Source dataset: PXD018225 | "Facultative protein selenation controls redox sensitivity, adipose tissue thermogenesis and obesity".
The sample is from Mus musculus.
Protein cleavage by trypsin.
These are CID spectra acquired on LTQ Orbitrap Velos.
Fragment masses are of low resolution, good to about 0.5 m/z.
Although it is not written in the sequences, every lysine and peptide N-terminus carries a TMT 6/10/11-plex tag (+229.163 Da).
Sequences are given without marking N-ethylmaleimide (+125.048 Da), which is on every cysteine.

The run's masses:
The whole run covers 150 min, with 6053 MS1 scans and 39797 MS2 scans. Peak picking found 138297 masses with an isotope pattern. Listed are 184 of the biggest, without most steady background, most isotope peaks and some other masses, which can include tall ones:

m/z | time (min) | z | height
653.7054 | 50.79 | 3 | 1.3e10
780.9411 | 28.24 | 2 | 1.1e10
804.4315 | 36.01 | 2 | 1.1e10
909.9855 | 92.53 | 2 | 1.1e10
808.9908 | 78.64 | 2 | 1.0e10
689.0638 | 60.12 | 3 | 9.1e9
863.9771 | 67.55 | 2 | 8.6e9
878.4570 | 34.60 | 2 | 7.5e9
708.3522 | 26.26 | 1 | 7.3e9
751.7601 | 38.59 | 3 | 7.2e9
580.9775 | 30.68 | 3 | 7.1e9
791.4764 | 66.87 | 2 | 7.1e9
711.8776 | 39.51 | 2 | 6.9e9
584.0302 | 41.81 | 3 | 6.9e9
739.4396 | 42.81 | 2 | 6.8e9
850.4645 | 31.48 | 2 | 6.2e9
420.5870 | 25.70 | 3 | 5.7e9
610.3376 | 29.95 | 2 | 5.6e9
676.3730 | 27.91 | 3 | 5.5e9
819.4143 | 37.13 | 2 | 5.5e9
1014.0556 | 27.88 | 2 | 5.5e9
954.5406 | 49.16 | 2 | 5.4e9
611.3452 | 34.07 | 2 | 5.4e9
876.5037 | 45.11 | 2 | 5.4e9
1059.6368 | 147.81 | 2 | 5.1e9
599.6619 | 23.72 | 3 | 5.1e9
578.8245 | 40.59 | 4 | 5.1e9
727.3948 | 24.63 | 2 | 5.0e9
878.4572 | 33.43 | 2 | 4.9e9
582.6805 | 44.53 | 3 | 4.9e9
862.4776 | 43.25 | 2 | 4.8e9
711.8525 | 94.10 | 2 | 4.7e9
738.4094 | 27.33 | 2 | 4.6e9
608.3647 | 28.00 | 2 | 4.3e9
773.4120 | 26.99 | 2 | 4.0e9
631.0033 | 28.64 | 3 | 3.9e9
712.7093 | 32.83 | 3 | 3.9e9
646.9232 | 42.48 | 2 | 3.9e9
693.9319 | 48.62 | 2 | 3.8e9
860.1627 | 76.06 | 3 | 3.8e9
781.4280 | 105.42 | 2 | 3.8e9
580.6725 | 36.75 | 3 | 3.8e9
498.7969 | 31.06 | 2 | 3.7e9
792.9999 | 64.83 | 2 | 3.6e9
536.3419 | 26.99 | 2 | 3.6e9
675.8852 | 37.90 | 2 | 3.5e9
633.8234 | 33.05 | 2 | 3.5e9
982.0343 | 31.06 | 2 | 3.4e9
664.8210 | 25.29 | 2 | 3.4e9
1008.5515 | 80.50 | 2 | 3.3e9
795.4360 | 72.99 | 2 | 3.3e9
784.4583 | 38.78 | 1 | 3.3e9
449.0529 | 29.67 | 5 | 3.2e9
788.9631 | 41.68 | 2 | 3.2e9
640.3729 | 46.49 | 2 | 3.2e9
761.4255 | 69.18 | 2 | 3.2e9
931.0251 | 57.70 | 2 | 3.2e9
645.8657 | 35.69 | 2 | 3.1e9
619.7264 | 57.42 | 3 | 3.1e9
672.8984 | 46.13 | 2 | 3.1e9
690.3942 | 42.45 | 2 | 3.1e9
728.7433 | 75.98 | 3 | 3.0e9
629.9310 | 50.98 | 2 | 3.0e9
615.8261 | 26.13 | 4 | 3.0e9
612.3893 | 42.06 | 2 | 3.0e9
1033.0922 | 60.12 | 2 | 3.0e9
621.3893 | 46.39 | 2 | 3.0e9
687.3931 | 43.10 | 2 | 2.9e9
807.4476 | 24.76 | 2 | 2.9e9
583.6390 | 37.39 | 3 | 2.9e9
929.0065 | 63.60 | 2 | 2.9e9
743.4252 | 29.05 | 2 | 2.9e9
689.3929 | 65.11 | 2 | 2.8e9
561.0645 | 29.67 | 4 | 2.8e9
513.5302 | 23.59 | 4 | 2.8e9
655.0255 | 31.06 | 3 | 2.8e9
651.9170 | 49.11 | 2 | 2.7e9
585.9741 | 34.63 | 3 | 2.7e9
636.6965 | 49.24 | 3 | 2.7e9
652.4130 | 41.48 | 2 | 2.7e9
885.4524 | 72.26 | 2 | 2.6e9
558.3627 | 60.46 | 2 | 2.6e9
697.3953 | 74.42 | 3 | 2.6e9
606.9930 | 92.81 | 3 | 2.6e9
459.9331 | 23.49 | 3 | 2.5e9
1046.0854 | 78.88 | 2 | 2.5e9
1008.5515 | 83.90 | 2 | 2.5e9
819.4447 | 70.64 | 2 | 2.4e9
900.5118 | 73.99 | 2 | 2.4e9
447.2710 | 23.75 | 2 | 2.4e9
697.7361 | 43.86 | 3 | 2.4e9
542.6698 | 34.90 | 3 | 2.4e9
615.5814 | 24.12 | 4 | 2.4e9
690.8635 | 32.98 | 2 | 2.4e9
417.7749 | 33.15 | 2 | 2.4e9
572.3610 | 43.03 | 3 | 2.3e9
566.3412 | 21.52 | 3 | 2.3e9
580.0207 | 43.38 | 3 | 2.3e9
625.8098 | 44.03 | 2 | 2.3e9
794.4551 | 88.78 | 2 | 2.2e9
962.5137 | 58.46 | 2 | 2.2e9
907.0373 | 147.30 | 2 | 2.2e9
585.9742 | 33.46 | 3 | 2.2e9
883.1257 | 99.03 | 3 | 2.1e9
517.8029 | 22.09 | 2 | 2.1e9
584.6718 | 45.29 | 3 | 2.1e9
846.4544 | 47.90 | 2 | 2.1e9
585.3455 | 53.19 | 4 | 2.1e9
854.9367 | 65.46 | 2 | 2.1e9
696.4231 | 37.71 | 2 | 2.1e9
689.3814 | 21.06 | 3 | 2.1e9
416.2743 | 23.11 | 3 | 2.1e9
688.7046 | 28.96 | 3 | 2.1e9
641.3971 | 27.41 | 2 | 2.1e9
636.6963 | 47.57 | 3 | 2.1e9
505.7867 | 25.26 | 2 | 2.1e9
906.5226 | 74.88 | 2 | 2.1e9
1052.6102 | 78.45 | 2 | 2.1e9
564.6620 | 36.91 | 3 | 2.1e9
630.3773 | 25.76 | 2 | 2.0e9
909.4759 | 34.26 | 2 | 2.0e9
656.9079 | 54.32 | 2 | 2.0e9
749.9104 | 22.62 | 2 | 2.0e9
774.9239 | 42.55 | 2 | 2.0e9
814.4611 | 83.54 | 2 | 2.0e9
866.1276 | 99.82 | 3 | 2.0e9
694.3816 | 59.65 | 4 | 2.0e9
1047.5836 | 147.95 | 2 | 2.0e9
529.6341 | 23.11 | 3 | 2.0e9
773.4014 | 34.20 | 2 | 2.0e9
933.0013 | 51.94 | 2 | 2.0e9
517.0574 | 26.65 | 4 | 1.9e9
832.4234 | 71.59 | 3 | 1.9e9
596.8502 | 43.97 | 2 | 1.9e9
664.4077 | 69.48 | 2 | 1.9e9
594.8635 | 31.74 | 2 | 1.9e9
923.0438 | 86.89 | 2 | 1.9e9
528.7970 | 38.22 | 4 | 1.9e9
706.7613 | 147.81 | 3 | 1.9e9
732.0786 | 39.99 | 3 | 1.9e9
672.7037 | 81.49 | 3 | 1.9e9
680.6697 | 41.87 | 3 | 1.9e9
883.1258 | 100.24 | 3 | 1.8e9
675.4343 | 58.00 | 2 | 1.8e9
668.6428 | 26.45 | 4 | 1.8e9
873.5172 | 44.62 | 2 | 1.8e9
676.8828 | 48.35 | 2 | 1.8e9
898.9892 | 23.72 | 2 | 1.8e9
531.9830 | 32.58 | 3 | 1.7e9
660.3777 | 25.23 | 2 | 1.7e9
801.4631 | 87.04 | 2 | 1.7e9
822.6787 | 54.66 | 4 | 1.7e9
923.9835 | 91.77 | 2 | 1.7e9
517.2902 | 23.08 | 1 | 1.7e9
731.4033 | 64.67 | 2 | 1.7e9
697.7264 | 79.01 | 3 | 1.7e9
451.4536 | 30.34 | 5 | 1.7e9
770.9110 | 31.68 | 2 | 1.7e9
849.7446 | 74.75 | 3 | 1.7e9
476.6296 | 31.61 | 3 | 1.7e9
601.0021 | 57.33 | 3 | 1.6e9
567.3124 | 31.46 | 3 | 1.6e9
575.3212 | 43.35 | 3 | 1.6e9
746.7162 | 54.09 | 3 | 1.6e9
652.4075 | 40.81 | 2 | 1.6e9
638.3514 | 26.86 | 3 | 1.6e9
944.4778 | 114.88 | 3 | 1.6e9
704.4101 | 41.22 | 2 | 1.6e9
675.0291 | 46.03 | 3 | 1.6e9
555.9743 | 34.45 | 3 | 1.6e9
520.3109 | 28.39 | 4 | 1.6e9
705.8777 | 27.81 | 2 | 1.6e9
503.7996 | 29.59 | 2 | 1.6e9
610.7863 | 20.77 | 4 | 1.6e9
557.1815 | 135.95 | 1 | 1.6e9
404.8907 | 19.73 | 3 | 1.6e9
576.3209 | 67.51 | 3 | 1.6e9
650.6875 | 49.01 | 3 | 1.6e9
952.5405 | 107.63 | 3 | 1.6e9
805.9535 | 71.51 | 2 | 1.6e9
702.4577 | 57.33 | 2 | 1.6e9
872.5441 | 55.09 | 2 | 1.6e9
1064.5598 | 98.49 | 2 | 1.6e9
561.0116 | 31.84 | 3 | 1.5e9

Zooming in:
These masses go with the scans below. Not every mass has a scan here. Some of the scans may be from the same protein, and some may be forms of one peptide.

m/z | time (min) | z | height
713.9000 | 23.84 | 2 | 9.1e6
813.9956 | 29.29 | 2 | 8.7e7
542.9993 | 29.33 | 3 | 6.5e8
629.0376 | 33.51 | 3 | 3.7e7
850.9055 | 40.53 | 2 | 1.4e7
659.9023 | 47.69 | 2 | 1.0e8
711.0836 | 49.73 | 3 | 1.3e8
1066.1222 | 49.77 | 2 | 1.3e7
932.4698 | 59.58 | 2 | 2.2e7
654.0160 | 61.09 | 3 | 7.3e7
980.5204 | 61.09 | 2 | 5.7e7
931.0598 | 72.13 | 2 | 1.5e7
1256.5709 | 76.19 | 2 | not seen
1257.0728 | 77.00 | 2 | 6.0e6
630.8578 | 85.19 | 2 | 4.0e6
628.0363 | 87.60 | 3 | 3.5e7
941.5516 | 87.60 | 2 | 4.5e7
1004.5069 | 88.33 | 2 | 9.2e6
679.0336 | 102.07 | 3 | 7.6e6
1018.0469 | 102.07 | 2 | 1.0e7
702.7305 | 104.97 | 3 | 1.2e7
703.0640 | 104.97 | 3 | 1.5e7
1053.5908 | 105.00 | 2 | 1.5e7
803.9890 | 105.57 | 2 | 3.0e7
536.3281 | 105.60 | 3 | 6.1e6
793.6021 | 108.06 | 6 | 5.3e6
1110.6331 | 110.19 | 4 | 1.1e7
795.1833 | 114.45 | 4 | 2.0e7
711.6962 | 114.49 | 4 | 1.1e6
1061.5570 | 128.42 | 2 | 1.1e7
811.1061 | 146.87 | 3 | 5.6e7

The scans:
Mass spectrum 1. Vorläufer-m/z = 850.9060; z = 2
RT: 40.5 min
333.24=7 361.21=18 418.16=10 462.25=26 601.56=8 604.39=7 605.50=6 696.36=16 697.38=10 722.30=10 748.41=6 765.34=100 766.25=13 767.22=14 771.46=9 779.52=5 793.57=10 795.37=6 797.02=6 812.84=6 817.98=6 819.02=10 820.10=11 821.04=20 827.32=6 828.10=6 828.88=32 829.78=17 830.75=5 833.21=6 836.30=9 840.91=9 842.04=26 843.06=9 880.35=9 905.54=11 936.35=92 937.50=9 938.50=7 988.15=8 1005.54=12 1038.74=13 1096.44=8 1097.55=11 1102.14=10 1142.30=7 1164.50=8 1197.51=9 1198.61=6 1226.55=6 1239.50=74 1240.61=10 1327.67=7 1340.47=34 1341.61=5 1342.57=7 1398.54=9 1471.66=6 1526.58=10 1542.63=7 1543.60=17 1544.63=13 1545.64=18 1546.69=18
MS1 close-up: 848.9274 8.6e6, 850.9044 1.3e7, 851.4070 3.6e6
What each peak is: {"765.34": "y5", "936.35": "b6", "1239.50": "y9", "1340.47": "y10", "462.25": "b2", "842.04": "precursor-H2O++", "361.21": "b1", "766.25": "y5 isotope", "1526.58": "b10", "722.30": "b4", "1240.61": "y9 isotope", "937.50": "b6 isotope", "880.35": "y6", "1398.54": "b9", "1164.50": "b7", "333.24": "a1", "1327.67": "b8", "1142.30": "y8", "748.41": "y5-NH3", "1341.61": "y10 isotope"}
Best hit: MTPYVDCYAQR, 99%
Protein: Cytochrome c oxidase subunit 4 isoform 2, mitochondrial (Cox4i2, Q91W29)

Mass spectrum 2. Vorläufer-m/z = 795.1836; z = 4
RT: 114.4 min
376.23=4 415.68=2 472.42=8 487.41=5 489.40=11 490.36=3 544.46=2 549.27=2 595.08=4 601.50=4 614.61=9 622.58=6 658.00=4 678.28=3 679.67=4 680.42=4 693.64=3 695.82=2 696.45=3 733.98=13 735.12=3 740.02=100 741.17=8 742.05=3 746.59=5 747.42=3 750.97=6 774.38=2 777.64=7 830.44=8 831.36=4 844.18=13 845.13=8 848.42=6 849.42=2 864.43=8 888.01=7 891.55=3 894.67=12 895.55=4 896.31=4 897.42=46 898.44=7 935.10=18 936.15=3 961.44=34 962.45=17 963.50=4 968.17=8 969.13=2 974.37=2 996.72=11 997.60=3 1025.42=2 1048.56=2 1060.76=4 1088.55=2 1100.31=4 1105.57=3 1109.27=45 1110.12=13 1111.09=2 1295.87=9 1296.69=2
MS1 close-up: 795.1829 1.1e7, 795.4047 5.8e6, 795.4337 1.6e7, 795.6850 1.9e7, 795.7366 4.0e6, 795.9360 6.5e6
What each peak is: {"740.02": "y18+++", "897.42": "b13++", "1109.27": "y18++", "961.44": "b6", "962.45": "b6 isotope", "733.98": "y18-H2O+++", "844.18": "y13++", "894.67": "y14++", "996.72": "y16++", "489.40": "y2", "1295.87": "b21++", "968.17": "y15++", "750.97": "y12++", "848.42": "b5", "1060.76": "y17++", "376.23": "y1", "490.36": "y2 isotope", "849.42": "b5 isotope"}
Best hit: QEPYTLPQGFTWDALDLGDRGVLK, 99%
Protein: Glycylpeptide N-tetradecanoyltransferase 1 (Nmt1, O70310)

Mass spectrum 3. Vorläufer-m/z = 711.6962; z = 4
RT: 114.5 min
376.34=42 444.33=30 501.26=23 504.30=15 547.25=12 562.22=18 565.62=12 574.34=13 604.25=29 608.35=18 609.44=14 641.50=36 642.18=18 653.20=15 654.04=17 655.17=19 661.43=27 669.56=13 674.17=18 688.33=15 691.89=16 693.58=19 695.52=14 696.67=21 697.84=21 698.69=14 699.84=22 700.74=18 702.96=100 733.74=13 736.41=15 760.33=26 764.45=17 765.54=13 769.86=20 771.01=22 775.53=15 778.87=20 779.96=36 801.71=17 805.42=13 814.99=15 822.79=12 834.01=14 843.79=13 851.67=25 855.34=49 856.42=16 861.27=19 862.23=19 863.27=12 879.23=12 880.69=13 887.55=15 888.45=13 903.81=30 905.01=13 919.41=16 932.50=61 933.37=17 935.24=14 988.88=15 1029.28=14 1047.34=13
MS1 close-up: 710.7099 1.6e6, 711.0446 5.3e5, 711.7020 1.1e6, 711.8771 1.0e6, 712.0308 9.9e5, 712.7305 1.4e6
What each peak is: nothing assigned
Best hit: unassigned

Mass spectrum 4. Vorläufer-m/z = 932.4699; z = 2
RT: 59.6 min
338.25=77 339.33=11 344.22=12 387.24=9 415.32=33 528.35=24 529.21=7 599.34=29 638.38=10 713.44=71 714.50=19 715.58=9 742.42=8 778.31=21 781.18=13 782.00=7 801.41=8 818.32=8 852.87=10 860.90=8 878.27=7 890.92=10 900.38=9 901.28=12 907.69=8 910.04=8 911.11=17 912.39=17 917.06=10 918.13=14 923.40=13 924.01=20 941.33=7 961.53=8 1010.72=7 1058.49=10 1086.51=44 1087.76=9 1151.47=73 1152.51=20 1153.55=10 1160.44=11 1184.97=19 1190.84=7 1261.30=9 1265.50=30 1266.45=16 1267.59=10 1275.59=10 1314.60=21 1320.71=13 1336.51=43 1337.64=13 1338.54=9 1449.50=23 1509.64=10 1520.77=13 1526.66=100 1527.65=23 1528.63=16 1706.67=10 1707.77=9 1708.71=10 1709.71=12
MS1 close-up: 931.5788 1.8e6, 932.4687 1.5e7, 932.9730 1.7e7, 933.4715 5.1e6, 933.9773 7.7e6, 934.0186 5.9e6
What each peak is: {"1526.66": "b11", "338.25": "y2", "1151.47": "y8", "713.44": "b5", "1086.51": "b8", "1336.51": "y10", "415.32": "b2", "1265.50": "y9", "599.34": "b4", "528.35": "b3", "1527.65": "b11 isotope", "1449.50": "y11", "1314.60": "b9", "778.31": "y5", "1152.51": "y8 isotope", "714.50": "b5 isotope", "1266.45": "y9 isotope", "1337.64": "y10 isotope", "1520.77": "y12", "344.22": "b1", "1509.64": "b11-NH3", "387.24": "a2", "529.21": "b3 isotope", "941.33": "y6"}
Best hit: NALANPLYCPDYR, 99%
Protein: Cytochrome b-c1 complex subunit 2, mitochondrial (Uqcrc2, Q9DB77)

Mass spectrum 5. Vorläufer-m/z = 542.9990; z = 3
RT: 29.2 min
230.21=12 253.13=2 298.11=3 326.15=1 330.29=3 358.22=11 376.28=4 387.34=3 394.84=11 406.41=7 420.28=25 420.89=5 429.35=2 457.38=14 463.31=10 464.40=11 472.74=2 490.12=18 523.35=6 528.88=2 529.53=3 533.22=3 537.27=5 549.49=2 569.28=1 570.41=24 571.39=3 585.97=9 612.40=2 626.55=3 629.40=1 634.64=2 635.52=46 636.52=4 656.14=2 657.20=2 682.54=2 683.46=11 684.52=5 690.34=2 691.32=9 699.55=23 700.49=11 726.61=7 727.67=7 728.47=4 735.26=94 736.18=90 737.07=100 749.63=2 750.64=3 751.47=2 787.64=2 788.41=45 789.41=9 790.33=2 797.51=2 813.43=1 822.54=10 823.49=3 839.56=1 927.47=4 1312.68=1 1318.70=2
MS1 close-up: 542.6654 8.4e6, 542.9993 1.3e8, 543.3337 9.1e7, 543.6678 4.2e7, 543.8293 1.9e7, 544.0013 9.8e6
What each peak is: {"635.52": "y8++", "788.41": "y4", "420.28": "b5++", "570.41": "b3", "457.38": "b2", "683.46": "b4", "394.84": "y4++", "358.22": "b1", "822.54": "b5-NH3", "463.31": "y2", "691.32": "y3", "789.41": "y4 isotope", "585.97": "y7++", "684.52": "b4 isotope", "376.28": "y1", "927.47": "y5-NH3", "330.29": "a1", "571.39": "b3 isotope", "529.53": "y6++", "823.49": "b5-NH3 isotope", "472.74": "y5++", "429.35": "a2", "839.56": "b5"}
Best hit: QVLIRPCSK, 99%
Protein: Small ribosomal subunit protein uS8 (Rps15a, P62245)

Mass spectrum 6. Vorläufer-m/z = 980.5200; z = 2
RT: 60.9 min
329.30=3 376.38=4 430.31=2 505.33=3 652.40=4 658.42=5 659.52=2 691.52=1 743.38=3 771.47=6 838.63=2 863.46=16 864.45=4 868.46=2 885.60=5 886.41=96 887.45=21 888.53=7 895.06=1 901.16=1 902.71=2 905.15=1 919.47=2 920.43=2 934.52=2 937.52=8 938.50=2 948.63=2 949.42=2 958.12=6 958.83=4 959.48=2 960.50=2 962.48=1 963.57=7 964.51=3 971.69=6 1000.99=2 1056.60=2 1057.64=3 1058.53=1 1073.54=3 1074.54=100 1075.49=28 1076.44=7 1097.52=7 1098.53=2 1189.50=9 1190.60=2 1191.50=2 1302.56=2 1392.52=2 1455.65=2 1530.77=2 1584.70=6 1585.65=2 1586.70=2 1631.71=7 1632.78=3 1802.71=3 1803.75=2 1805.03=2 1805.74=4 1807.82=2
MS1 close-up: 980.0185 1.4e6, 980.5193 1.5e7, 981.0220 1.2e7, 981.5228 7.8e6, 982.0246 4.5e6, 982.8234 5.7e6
What each peak is: {"1074.54": "y7", "886.41": "b5", "1075.49": "y7 isotope", "887.45": "b5 isotope", "863.46": "y5", "1189.50": "y8", "1631.71": "y11", "1097.52": "b7", "771.47": "b4", "971.69": "precursor-H2O++", "1584.70": "b11", "658.42": "b3", "864.45": "y5 isotope", "652.40": "y3", "376.38": "y1", "329.30": "b1", "1057.64": "y7-NH3", "1632.78": "y11 isotope", "743.38": "a4", "505.33": "y2", "1455.65": "b10", "868.46": "b5-H2O", "1585.65": "b11 isotope", "1098.53": "b7 isotope", "659.52": "b3 isotope", "430.31": "b2", "959.48": "y6-H2O", "1190.60": "y8 isotope", "1058.53": "y7-NH3 isotope"}
Best hit: VTCIDPNPNFEK, 99%
Protein: Methyltransferase hypoxia inducible domain containing 1 (Methig1, Q76I26)

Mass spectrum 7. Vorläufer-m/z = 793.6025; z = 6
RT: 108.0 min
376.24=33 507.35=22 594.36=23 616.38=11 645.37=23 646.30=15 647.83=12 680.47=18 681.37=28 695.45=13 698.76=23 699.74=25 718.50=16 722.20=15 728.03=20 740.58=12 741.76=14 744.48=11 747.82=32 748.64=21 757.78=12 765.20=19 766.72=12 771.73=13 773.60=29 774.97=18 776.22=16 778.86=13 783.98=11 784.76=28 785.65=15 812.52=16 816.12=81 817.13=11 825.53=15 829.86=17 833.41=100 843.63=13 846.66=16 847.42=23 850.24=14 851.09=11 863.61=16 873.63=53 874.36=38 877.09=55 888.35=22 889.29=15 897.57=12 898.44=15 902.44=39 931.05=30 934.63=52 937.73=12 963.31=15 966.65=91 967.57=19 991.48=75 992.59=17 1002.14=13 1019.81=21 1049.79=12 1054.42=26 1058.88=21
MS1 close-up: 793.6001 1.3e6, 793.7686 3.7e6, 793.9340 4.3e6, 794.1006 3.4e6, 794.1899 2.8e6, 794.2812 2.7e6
What each peak is: nothing assigned
Best hit: not identified

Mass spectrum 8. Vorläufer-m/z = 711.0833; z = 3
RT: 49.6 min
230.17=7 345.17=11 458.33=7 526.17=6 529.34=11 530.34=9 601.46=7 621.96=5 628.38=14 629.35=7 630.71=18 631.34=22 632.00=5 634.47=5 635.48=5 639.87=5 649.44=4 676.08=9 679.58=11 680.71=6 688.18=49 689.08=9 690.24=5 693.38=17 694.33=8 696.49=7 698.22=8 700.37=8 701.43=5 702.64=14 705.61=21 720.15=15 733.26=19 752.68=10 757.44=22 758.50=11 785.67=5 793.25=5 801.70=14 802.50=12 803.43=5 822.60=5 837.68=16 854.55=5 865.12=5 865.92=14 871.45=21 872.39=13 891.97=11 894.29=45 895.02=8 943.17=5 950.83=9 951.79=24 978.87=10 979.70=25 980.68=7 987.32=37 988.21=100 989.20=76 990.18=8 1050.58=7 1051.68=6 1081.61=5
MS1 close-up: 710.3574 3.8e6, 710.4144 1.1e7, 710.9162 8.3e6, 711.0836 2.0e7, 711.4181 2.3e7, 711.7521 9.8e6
What each peak is: {"688.18": "y10++", "894.29": "y14++ or b12++", "757.44": "b5", "631.34": "y9++", "871.45": "b6", "693.38": "y6", "837.68": "y13++", "720.15": "b9++", "628.38": "b4", "801.70": "b10++", "865.92": "b11++", "872.39": "b6 isotope", "529.34": "b3", "345.17": "b1 or y3", "758.50": "b5 isotope", "752.68": "y11++", "530.34": "y5", "950.83": "b13++", "694.33": "y6 isotope", "1050.58": "y7", "629.35": "b4 isotope", "458.33": "b2", "1081.61": "b8"}
Best hit: DLAVENPIKYQGLGR, 99%
Protein: Mitochondrial chaperone BCS1 (Bcs1l, Q9CZP5)

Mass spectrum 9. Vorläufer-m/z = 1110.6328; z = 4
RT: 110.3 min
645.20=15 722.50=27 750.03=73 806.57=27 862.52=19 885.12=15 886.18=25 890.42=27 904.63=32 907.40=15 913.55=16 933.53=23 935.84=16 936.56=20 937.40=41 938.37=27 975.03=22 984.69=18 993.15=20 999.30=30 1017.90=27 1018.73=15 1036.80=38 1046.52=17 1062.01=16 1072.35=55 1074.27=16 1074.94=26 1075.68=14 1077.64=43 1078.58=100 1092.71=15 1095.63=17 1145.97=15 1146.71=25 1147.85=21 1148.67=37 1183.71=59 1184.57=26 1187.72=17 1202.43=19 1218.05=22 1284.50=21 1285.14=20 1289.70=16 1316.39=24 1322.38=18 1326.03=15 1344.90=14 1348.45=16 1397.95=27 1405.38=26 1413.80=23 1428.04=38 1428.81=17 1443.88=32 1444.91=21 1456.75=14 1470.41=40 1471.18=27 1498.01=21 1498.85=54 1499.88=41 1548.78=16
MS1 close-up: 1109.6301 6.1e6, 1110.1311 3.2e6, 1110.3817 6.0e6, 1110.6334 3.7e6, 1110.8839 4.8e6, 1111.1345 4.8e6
What each peak is: nothing assigned
Best hit: not identified

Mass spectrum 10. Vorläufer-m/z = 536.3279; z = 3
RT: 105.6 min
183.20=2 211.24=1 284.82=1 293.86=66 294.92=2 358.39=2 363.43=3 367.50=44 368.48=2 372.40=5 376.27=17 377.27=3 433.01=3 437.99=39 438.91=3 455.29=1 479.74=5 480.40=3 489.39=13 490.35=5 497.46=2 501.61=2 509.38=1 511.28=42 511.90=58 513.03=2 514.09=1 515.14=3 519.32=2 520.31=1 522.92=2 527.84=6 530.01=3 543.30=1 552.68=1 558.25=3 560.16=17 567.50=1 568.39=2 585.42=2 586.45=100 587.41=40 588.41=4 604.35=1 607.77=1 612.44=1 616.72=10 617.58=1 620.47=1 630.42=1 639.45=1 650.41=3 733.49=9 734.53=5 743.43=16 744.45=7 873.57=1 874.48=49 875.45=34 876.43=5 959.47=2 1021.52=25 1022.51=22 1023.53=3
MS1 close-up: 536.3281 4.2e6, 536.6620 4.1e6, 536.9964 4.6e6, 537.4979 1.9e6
What each peak is: {"586.45": "y3", "293.86": "y3++", "874.48": "b6", "367.50": "y4++", "511.28": "b7++", "587.41": "y3 isotope", "437.99": "b6++", "875.45": "b6 isotope", "1021.52": "b7", "376.27": "y1", "560.16": "b8++", "743.43": "b5", "489.39": "y2", "616.72": "b9++", "733.49": "y4", "744.45": "b5 isotope", "372.40": "b5++", "734.53": "y4 isotope", "490.35": "y2 isotope", "433.01": "y5++", "377.27": "y1 isotope"}
Best hit: ALESLMFPLK, 99%
Protein: Myotubularin-related protein 13 (Sbf2, E9PXF8)

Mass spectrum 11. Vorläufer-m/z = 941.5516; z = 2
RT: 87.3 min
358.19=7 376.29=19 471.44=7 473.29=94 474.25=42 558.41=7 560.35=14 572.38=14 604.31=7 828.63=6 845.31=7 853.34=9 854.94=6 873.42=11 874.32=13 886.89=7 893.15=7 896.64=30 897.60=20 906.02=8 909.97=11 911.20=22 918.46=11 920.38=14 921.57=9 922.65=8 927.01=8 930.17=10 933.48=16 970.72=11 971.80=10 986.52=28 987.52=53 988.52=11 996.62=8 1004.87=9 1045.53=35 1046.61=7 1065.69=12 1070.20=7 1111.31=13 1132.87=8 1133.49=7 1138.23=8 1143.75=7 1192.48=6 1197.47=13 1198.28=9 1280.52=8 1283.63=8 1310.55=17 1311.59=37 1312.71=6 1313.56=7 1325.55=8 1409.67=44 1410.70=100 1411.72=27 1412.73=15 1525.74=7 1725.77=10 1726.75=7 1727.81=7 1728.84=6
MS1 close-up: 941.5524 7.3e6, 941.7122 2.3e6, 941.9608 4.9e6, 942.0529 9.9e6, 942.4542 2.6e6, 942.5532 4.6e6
What each peak is: {"473.29": "y2", "1409.67": "b10", "896.64": "y6", "986.52": "b6", "1411.72": "y10", "897.60": "y6 isotope", "376.29": "y1", "1310.55": "b9", "933.48": "precursor-NH3++", "1412.73": "y10 isotope", "572.38": "y3", "1197.47": "b8", "873.42": "b5", "1198.28": "b8 isotope", "845.31": "a5", "471.44": "b2", "558.41": "b3"}
Best hit: QLSSCLPNIVPK, 99%
Protein: Stalled ribosome sensor GCN1 (Gcn1, E9PVA8)

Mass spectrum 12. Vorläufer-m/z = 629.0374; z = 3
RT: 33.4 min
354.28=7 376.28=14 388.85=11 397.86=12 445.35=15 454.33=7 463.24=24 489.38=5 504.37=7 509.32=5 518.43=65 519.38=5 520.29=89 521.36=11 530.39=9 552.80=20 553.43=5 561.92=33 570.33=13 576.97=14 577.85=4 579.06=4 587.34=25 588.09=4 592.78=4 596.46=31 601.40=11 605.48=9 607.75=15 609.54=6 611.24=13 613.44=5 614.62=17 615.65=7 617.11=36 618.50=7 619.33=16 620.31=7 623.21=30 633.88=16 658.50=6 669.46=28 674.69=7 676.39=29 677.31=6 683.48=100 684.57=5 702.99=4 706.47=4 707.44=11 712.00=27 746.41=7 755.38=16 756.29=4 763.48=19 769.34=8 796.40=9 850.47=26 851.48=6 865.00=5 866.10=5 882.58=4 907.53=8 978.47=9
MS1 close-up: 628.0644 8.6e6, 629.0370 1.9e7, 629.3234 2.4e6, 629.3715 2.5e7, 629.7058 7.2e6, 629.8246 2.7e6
What each peak is: {"683.48": "b11++", "520.29": "y3", "518.43": "b7++", "561.92": "b8++", "596.46": "b9-H2O++", "623.21": "precursor-H2O+++", "676.39": "y5", "712.00": "b12++", "850.47": "y7", "463.24": "y2", "552.80": "b8-H2O++", "763.48": "y6", "619.33": "y4", "755.38": "b13++", "633.88": "b10++", "376.28": "y1", "570.33": "b3", "397.86": "b5++", "707.44": "b4", "521.36": "y3 isotope", "601.40": "y4-H2O", "978.47": "y8", "605.48": "b9++", "907.53": "b6", "620.31": "y4 isotope", "354.28": "b4++", "454.33": "b6++", "851.48": "y7 isotope", "677.31": "y5 isotope"}
Best hit: NLLHSLQSSGVGSK, 99%
Protein: Stalled ribosome sensor GCN1 (Gcn1, E9PVA8)

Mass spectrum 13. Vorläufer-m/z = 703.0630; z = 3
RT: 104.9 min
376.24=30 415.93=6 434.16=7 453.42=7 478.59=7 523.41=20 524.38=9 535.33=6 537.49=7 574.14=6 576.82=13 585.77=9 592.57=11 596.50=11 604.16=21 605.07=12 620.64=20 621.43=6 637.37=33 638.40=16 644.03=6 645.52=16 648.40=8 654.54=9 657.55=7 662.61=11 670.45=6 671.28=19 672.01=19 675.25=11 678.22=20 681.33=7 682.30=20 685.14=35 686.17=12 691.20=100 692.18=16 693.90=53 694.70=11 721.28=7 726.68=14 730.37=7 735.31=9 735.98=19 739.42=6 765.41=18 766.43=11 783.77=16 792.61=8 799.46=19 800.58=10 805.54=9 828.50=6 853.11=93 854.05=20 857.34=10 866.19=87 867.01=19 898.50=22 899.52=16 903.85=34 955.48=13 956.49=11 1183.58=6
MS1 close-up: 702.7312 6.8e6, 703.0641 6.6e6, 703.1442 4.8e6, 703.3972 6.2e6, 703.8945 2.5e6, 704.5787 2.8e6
What each peak is: {"866.19": "b14++", "637.37": "y3", "376.24": "y1", "898.50": "b6", "523.41": "y2", "671.28": "b10++", "799.46": "b5", "765.41": "y5", "899.52": "b6 isotope", "638.40": "y3 isotope", "955.48": "b7", "766.43": "y5 isotope", "592.57": "b8++", "800.58": "b5 isotope", "735.31": "b12++", "654.54": "y10++", "524.38": "y2 isotope", "792.61": "b13++", "453.42": "y7-H2O++", "670.45": "b4", "1183.58": "b8"}
Best hit: LTLLEVGCGTGANFK with an M+1 precursor, 65%; or LTLLEVGCGTGAN[Deamidated]FK, 35%
Deamidation and a 13C precursor both add about 1 Da.
Protein: Methyltransferase hypoxia inducible domain containing 1 (Methig1, Q76I26)

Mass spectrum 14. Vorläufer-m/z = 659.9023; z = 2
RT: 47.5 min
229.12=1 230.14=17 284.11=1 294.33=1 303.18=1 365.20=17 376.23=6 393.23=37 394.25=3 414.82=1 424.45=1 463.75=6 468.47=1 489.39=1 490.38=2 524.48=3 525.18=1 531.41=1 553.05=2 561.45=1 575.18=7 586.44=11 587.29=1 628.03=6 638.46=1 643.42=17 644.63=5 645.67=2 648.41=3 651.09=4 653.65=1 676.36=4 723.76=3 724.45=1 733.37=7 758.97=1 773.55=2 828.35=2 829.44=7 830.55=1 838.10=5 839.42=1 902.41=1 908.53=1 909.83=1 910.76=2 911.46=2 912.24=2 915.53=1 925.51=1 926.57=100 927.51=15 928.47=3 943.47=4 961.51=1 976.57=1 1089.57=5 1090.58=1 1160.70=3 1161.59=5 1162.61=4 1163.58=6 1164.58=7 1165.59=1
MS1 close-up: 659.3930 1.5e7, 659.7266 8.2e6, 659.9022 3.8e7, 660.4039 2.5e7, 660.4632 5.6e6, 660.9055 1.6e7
What each peak is: {"926.57": "y6", "393.23": "b1", "365.20": "a1", "643.42": "y4", "927.51": "y6 isotope", "586.44": "y3", "829.44": "y5", "733.37": "b4", "376.23": "y1", "463.75": "y6++", "651.09": "precursor-H2O++", "676.36": "b3", "943.47": "b6", "648.41": "a3", "394.25": "b1 isotope", "587.29": "y3 isotope"}
Best hit: YPWGPLK, 99%
Protein: Atrial natriuretic peptide receptor 3 (Npr3, P70180)

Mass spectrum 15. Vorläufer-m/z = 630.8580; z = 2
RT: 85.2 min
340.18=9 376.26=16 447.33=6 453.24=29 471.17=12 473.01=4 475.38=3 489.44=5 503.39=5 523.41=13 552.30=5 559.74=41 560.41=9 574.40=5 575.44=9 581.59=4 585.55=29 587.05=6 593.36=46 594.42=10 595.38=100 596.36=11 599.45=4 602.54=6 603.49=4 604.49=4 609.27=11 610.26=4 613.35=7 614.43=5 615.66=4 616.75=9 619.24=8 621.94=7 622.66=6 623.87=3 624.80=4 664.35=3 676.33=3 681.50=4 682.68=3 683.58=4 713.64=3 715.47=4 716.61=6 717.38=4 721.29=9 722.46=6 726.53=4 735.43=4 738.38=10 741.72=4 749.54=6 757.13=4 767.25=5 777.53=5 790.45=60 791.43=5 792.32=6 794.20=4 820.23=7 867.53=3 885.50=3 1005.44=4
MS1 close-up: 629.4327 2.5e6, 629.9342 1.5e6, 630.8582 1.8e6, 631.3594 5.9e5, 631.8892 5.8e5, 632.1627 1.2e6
What each peak is: nothing assigned
Best hit: no confident match

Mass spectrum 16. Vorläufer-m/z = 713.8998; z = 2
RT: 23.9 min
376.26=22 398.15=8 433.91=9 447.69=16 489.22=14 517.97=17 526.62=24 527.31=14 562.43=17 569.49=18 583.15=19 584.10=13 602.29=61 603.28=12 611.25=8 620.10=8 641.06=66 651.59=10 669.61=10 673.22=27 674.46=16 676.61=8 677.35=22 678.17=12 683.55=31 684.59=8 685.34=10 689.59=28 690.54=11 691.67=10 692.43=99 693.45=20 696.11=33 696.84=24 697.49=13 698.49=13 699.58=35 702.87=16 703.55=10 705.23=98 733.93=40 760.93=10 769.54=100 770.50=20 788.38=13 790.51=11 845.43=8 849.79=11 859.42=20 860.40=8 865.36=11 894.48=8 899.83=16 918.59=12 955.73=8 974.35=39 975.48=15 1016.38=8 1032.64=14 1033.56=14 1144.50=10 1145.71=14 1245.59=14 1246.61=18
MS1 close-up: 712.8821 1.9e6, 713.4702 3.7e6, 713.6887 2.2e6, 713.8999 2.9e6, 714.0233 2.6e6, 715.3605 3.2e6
What each peak is: nothing assigned
Best hit: no confident match

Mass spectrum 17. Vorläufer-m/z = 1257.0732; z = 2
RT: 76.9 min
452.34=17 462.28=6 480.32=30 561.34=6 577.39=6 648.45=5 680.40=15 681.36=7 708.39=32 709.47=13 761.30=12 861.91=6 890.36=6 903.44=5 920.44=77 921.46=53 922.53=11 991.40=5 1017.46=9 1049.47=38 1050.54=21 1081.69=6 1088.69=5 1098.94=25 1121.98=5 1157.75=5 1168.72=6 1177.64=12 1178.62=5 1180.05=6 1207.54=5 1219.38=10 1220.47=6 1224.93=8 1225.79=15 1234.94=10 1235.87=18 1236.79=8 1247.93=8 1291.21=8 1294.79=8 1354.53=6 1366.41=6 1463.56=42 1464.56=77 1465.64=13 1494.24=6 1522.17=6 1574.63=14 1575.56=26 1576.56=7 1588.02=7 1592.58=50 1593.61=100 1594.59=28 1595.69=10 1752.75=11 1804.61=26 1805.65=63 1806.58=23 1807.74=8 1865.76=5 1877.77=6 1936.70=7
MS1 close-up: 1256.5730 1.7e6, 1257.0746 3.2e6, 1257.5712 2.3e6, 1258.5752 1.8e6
What each peak is: {"920.44": "b6", "921.46": "b6 isotope", "1592.58": "y12", "1463.56": "y11", "1049.47": "b7", "708.39": "b4", "480.32": "b2", "1575.56": "y12-NH3", "1804.61": "y14", "1098.94": "y17++", "1050.54": "b7 isotope", "452.34": "a2", "680.40": "a4", "1574.63": "y12-H2O", "709.47": "b4 isotope", "761.30": "y6", "1219.38": "y9", "1576.56": "y12-NH3 isotope", "890.36": "y7", "561.34": "y4", "1220.47": "y9 isotope", "462.28": "b2-H2O", "577.39": "b3", "1366.41": "y10", "991.40": "y8", "648.45": "y5"}
Best hit: SYPMPDEPFCTELSEEQR with an M+1 precursor, 99%
Protein: Cytochrome c oxidase subunit 4 isoform 2, mitochondrial (Cox4i2, Q91W29)

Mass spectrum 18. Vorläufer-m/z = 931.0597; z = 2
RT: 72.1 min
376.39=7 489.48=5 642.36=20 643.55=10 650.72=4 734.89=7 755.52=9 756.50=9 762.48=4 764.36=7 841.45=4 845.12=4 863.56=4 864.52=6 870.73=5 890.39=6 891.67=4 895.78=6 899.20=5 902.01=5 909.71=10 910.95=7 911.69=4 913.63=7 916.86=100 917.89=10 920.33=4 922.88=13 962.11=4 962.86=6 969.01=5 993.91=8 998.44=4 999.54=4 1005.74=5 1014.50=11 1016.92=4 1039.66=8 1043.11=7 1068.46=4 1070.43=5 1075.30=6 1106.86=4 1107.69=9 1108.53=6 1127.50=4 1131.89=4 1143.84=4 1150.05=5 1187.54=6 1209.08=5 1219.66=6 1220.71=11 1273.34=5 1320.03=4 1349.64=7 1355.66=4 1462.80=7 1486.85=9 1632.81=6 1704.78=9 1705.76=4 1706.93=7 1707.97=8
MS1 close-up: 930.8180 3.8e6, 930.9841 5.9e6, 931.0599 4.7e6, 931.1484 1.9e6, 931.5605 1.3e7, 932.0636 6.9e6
What each peak is: {"642.36": "b4", "922.88": "precursor-NH3++", "643.55": "b4 isotope", "755.52": "b5", "376.39": "y1", "1219.66": "y9", "489.48": "y2", "998.44": "b7", "762.48": "y5", "863.56": "y6", "1355.66": "b11-NH3"}
Best hit: GILEINETSSVLK, 90%
Protein: Myeloid cell nuclear differentiation antigen-like protein (Mndal, D0QMC3)

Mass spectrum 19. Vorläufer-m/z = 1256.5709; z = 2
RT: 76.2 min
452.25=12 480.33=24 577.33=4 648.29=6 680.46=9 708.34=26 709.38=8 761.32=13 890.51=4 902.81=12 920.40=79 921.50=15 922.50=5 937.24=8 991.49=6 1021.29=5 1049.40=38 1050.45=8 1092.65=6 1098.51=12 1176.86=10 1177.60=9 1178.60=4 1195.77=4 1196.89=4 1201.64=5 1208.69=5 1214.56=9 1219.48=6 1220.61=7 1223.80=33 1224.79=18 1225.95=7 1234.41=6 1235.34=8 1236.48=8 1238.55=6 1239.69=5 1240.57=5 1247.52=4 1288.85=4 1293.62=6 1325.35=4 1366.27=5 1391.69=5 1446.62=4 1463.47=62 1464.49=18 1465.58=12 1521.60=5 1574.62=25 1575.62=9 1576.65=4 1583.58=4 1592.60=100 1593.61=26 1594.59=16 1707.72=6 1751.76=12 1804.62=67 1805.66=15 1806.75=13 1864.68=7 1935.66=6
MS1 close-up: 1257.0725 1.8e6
What each peak is: {"1592.60": "y12", "920.40": "b6", "1804.62": "y14", "1463.47": "y11", "1049.40": "b7", "1593.61": "y12 isotope", "708.34": "b4", "1574.62": "y12-H2O", "480.33": "b2", "1464.49": "y11 isotope", "1805.66": "y14 isotope", "921.50": "b6 isotope", "761.32": "y6", "452.25": "a2", "1751.76": "b12", "1098.51": "y17++", "902.81": "y14++", "709.38": "b4 isotope", "1050.45": "b7 isotope", "1864.68": "b13", "648.29": "y5", "1293.62": "b9", "1935.66": "y15", "1219.48": "y9", "1707.72": "y13", "991.49": "y8", "1521.60": "b10", "1021.29": "a7", "1446.62": "y11-NH3", "890.51": "y7", "1247.52": "precursor-H2O++", "577.33": "b3"}
Best hit: SYPMPDEPFCTELSEEQR, 99%
Protein: Cytochrome c oxidase subunit 4 isoform 2, mitochondrial (Cox4i2, Q91W29)

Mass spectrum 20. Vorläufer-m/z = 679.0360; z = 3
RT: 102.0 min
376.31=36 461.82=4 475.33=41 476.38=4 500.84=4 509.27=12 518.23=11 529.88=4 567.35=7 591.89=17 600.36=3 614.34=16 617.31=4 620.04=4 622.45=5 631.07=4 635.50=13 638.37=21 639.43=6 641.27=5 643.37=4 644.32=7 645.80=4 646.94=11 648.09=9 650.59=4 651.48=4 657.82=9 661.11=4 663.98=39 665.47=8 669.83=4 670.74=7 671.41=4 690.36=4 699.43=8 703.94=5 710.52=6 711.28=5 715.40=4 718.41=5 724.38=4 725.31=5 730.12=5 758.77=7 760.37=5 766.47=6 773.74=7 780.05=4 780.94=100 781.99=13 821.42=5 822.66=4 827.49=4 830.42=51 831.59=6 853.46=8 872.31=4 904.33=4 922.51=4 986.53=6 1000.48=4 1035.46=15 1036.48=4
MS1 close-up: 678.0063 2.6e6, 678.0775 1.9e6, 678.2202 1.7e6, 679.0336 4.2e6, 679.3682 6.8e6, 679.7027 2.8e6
What each peak is: {"780.94": "b11++", "830.42": "b12++", "475.33": "y2", "376.31": "y1", "638.37": "y3", "591.89": "b8++", "1035.46": "b7", "635.50": "b9++", "509.27": "b7-H2O++", "518.23": "b7++", "853.46": "y5", "766.47": "y4", "639.43": "y3 isotope", "821.42": "b5", "500.84": "y6++", "476.38": "y2 isotope", "922.51": "b6", "1000.48": "y6", "1036.48": "b7 isotope"}
Best hit: DEAFETIFSQYVK, 99%
Protein: GRAM domain-containing protein 4 (Gramd4, Q8CB44)

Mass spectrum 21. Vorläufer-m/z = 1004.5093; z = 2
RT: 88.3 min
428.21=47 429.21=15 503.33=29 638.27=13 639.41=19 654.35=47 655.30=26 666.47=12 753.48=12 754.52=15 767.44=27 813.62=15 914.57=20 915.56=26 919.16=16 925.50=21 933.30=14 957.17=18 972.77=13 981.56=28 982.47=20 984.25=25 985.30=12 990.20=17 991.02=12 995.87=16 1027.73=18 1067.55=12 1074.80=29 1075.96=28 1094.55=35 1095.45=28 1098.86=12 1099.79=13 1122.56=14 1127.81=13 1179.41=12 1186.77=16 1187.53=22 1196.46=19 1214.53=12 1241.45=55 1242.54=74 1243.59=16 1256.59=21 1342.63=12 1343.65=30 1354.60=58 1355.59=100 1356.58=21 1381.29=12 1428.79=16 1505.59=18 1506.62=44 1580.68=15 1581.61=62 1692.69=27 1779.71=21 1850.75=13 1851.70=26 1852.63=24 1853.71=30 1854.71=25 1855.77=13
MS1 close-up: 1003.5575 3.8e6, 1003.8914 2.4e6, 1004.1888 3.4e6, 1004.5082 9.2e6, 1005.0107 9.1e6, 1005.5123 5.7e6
What each peak is: {"1354.60": "b9", "1241.45": "b8", "654.35": "y6", "428.21": "y4", "1094.55": "b7", "503.33": "b3", "981.56": "b6", "1095.45": "b7 isotope", "767.44": "y7", "655.30": "y6 isotope", "914.57": "y8", "982.47": "b6 isotope", "1505.59": "y12", "1027.73": "y9", "1580.68": "b11", "429.21": "y4 isotope", "638.27": "a4", "666.47": "b4", "753.48": "b5 or y12++", "1342.63": "y11"}
Best hit: SGEYSCIFLPEPVGR, 99%
Protein: Basigin (Bsg, P18572)

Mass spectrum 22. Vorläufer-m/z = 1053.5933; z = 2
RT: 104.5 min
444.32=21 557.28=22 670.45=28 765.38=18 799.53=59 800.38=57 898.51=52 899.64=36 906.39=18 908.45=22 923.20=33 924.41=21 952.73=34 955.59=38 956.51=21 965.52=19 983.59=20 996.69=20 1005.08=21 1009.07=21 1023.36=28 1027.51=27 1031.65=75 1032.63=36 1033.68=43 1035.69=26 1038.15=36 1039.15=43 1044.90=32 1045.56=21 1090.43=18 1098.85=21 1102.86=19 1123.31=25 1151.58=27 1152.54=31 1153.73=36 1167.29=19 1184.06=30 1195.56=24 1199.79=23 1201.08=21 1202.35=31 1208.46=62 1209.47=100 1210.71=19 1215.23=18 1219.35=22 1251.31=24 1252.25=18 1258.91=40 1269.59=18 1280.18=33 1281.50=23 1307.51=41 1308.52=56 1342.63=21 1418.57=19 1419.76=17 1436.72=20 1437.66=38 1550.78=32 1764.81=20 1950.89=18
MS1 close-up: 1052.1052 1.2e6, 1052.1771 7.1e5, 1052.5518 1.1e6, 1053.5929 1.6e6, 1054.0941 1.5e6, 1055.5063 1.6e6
What each peak is: {"1208.46": "y9", "799.53": "b5", "898.51": "b6", "1307.51": "y10", "955.59": "b7", "899.64": "b6 isotope", "923.20": "y7", "1044.90": "precursor-H2O++", "670.45": "b4", "1151.58": "y8", "557.28": "b3", "956.51": "b7 isotope", "444.32": "b2", "1436.72": "y11", "1418.57": "y11-H2O", "906.39": "y7-NH3", "765.38": "y5", "1419.76": "y11-H2O isotope"}
Best hit: LTLLEVGCGTGANFK, 99%
Protein: Methyltransferase hypoxia inducible domain containing 1 (Methig1, Q76I26)

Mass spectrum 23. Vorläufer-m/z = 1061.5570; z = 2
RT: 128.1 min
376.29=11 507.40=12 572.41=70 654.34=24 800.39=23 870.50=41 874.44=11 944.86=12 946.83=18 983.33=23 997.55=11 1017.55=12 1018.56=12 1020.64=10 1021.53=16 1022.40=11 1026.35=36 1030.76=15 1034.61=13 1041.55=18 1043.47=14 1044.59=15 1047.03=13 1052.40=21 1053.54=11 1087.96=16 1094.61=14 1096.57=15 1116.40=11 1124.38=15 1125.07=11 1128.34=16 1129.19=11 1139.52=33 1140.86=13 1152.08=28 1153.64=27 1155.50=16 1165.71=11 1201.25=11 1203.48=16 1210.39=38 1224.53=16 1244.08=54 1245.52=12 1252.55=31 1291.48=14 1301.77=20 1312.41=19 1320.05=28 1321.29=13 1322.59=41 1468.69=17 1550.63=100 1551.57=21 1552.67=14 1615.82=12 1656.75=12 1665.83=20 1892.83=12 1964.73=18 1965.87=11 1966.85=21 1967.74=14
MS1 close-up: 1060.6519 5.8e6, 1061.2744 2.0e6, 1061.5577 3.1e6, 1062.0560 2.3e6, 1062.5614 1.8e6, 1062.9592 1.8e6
What each peak is: {"1550.63": "y10", "572.41": "b3", "1322.59": "y9", "870.50": "y5", "1026.35": "b6", "1139.52": "b7", "1252.55": "b8", "654.34": "y3", "800.39": "b4", "983.33": "y6", "1052.40": "precursor-H2O++", "1551.57": "y10 isotope", "1665.83": "y11", "1468.69": "b10", "1096.57": "y7", "507.40": "y2", "1615.82": "b11", "376.29": "y1"}
Best hit: NLDCPELISEFMK, 99%
Protein: Chromobox protein homolog 5 (Cbx5, Q61686)

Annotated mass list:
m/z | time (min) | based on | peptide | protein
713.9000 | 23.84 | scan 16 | unassigned | -
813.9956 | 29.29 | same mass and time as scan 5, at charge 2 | QVLIRPCSK | Rps15a
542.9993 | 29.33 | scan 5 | QVLIRPCSK | Rps15a
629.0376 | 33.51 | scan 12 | NLLHSLQSSGVGSK | Gcn1
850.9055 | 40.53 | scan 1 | MTPYVDCYAQR | Cox4i2
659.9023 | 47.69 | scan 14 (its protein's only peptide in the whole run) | YPWGPLK | Npr3 (rests on one peptide)
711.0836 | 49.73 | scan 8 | DLAVENPIKYQGLGR | Bcs1l
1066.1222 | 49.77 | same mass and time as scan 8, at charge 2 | DLAVENPIKYQGLGR | Bcs1l
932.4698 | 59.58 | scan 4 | NALANPLYCPDYR | Uqcrc2
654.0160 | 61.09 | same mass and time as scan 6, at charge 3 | VTCIDPNPNFEK | Methig1
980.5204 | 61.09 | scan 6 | VTCIDPNPNFEK | Methig1
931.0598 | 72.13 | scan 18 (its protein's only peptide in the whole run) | GILEINETSSVLK | Mndal (rests on one peptide)
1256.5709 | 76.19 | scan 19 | SYPMPDEPFCTELSEEQR | Cox4i2
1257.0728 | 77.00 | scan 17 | SYPMPDEPFCTELSEEQR with an M+1 precursor | Cox4i2
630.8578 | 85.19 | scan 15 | unassigned | -
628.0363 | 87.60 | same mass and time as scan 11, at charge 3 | QLSSCLPNIVPK | Gcn1
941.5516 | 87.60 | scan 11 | QLSSCLPNIVPK | Gcn1
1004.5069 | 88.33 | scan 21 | SGEYSCIFLPEPVGR | Bsg
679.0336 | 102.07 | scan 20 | DEAFETIFSQYVK | Gramd4
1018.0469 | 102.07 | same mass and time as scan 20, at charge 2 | DEAFETIFSQYVK | Gramd4
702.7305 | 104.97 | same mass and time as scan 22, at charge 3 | LTLLEVGCGTGANFK | Methig1
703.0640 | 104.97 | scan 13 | LTLLEVGCGTGANFK with an M+1 precursor (uncertain) | Methig1
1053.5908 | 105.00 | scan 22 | LTLLEVGCGTGANFK | Methig1
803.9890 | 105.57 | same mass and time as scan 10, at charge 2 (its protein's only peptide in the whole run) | ALESLMFPLK | Sbf2 (rests on one peptide)
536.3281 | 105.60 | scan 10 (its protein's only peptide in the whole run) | ALESLMFPLK | Sbf2 (rests on one peptide)
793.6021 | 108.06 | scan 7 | unassigned | -
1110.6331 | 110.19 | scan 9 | unassigned | -
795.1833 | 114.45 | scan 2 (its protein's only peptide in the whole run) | QEPYTLPQGFTWDALDLGDRGVLK | Nmt1 (rests on one peptide)
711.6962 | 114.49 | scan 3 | unassigned | -
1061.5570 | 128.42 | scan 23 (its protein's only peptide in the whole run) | NLDCPELISEFMK | Cbx5 (rests on one peptide)
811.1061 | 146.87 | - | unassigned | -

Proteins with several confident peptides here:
- Scans 1, 17 and 19: 2 peptides of Cytochrome c oxidase subunit 4 isoform 2, mitochondrial (Cox4i2, Q91W29). These scans cover residues 35-63 of its 172 residues.
- Scans 6, 13 and 22: 2 peptides of Methyltransferase hypoxia inducible domain containing 1 (Methig1, Q76I26). These scans cover residues 72-86 and 94-105 of its 264 residues.
- Scans 11 and 12: 2 peptides of Stalled ribosome sensor GCN1 (Gcn1, E9PVA8). These scans cover residues 88-101 and 1531-1542 of its 2671 residues.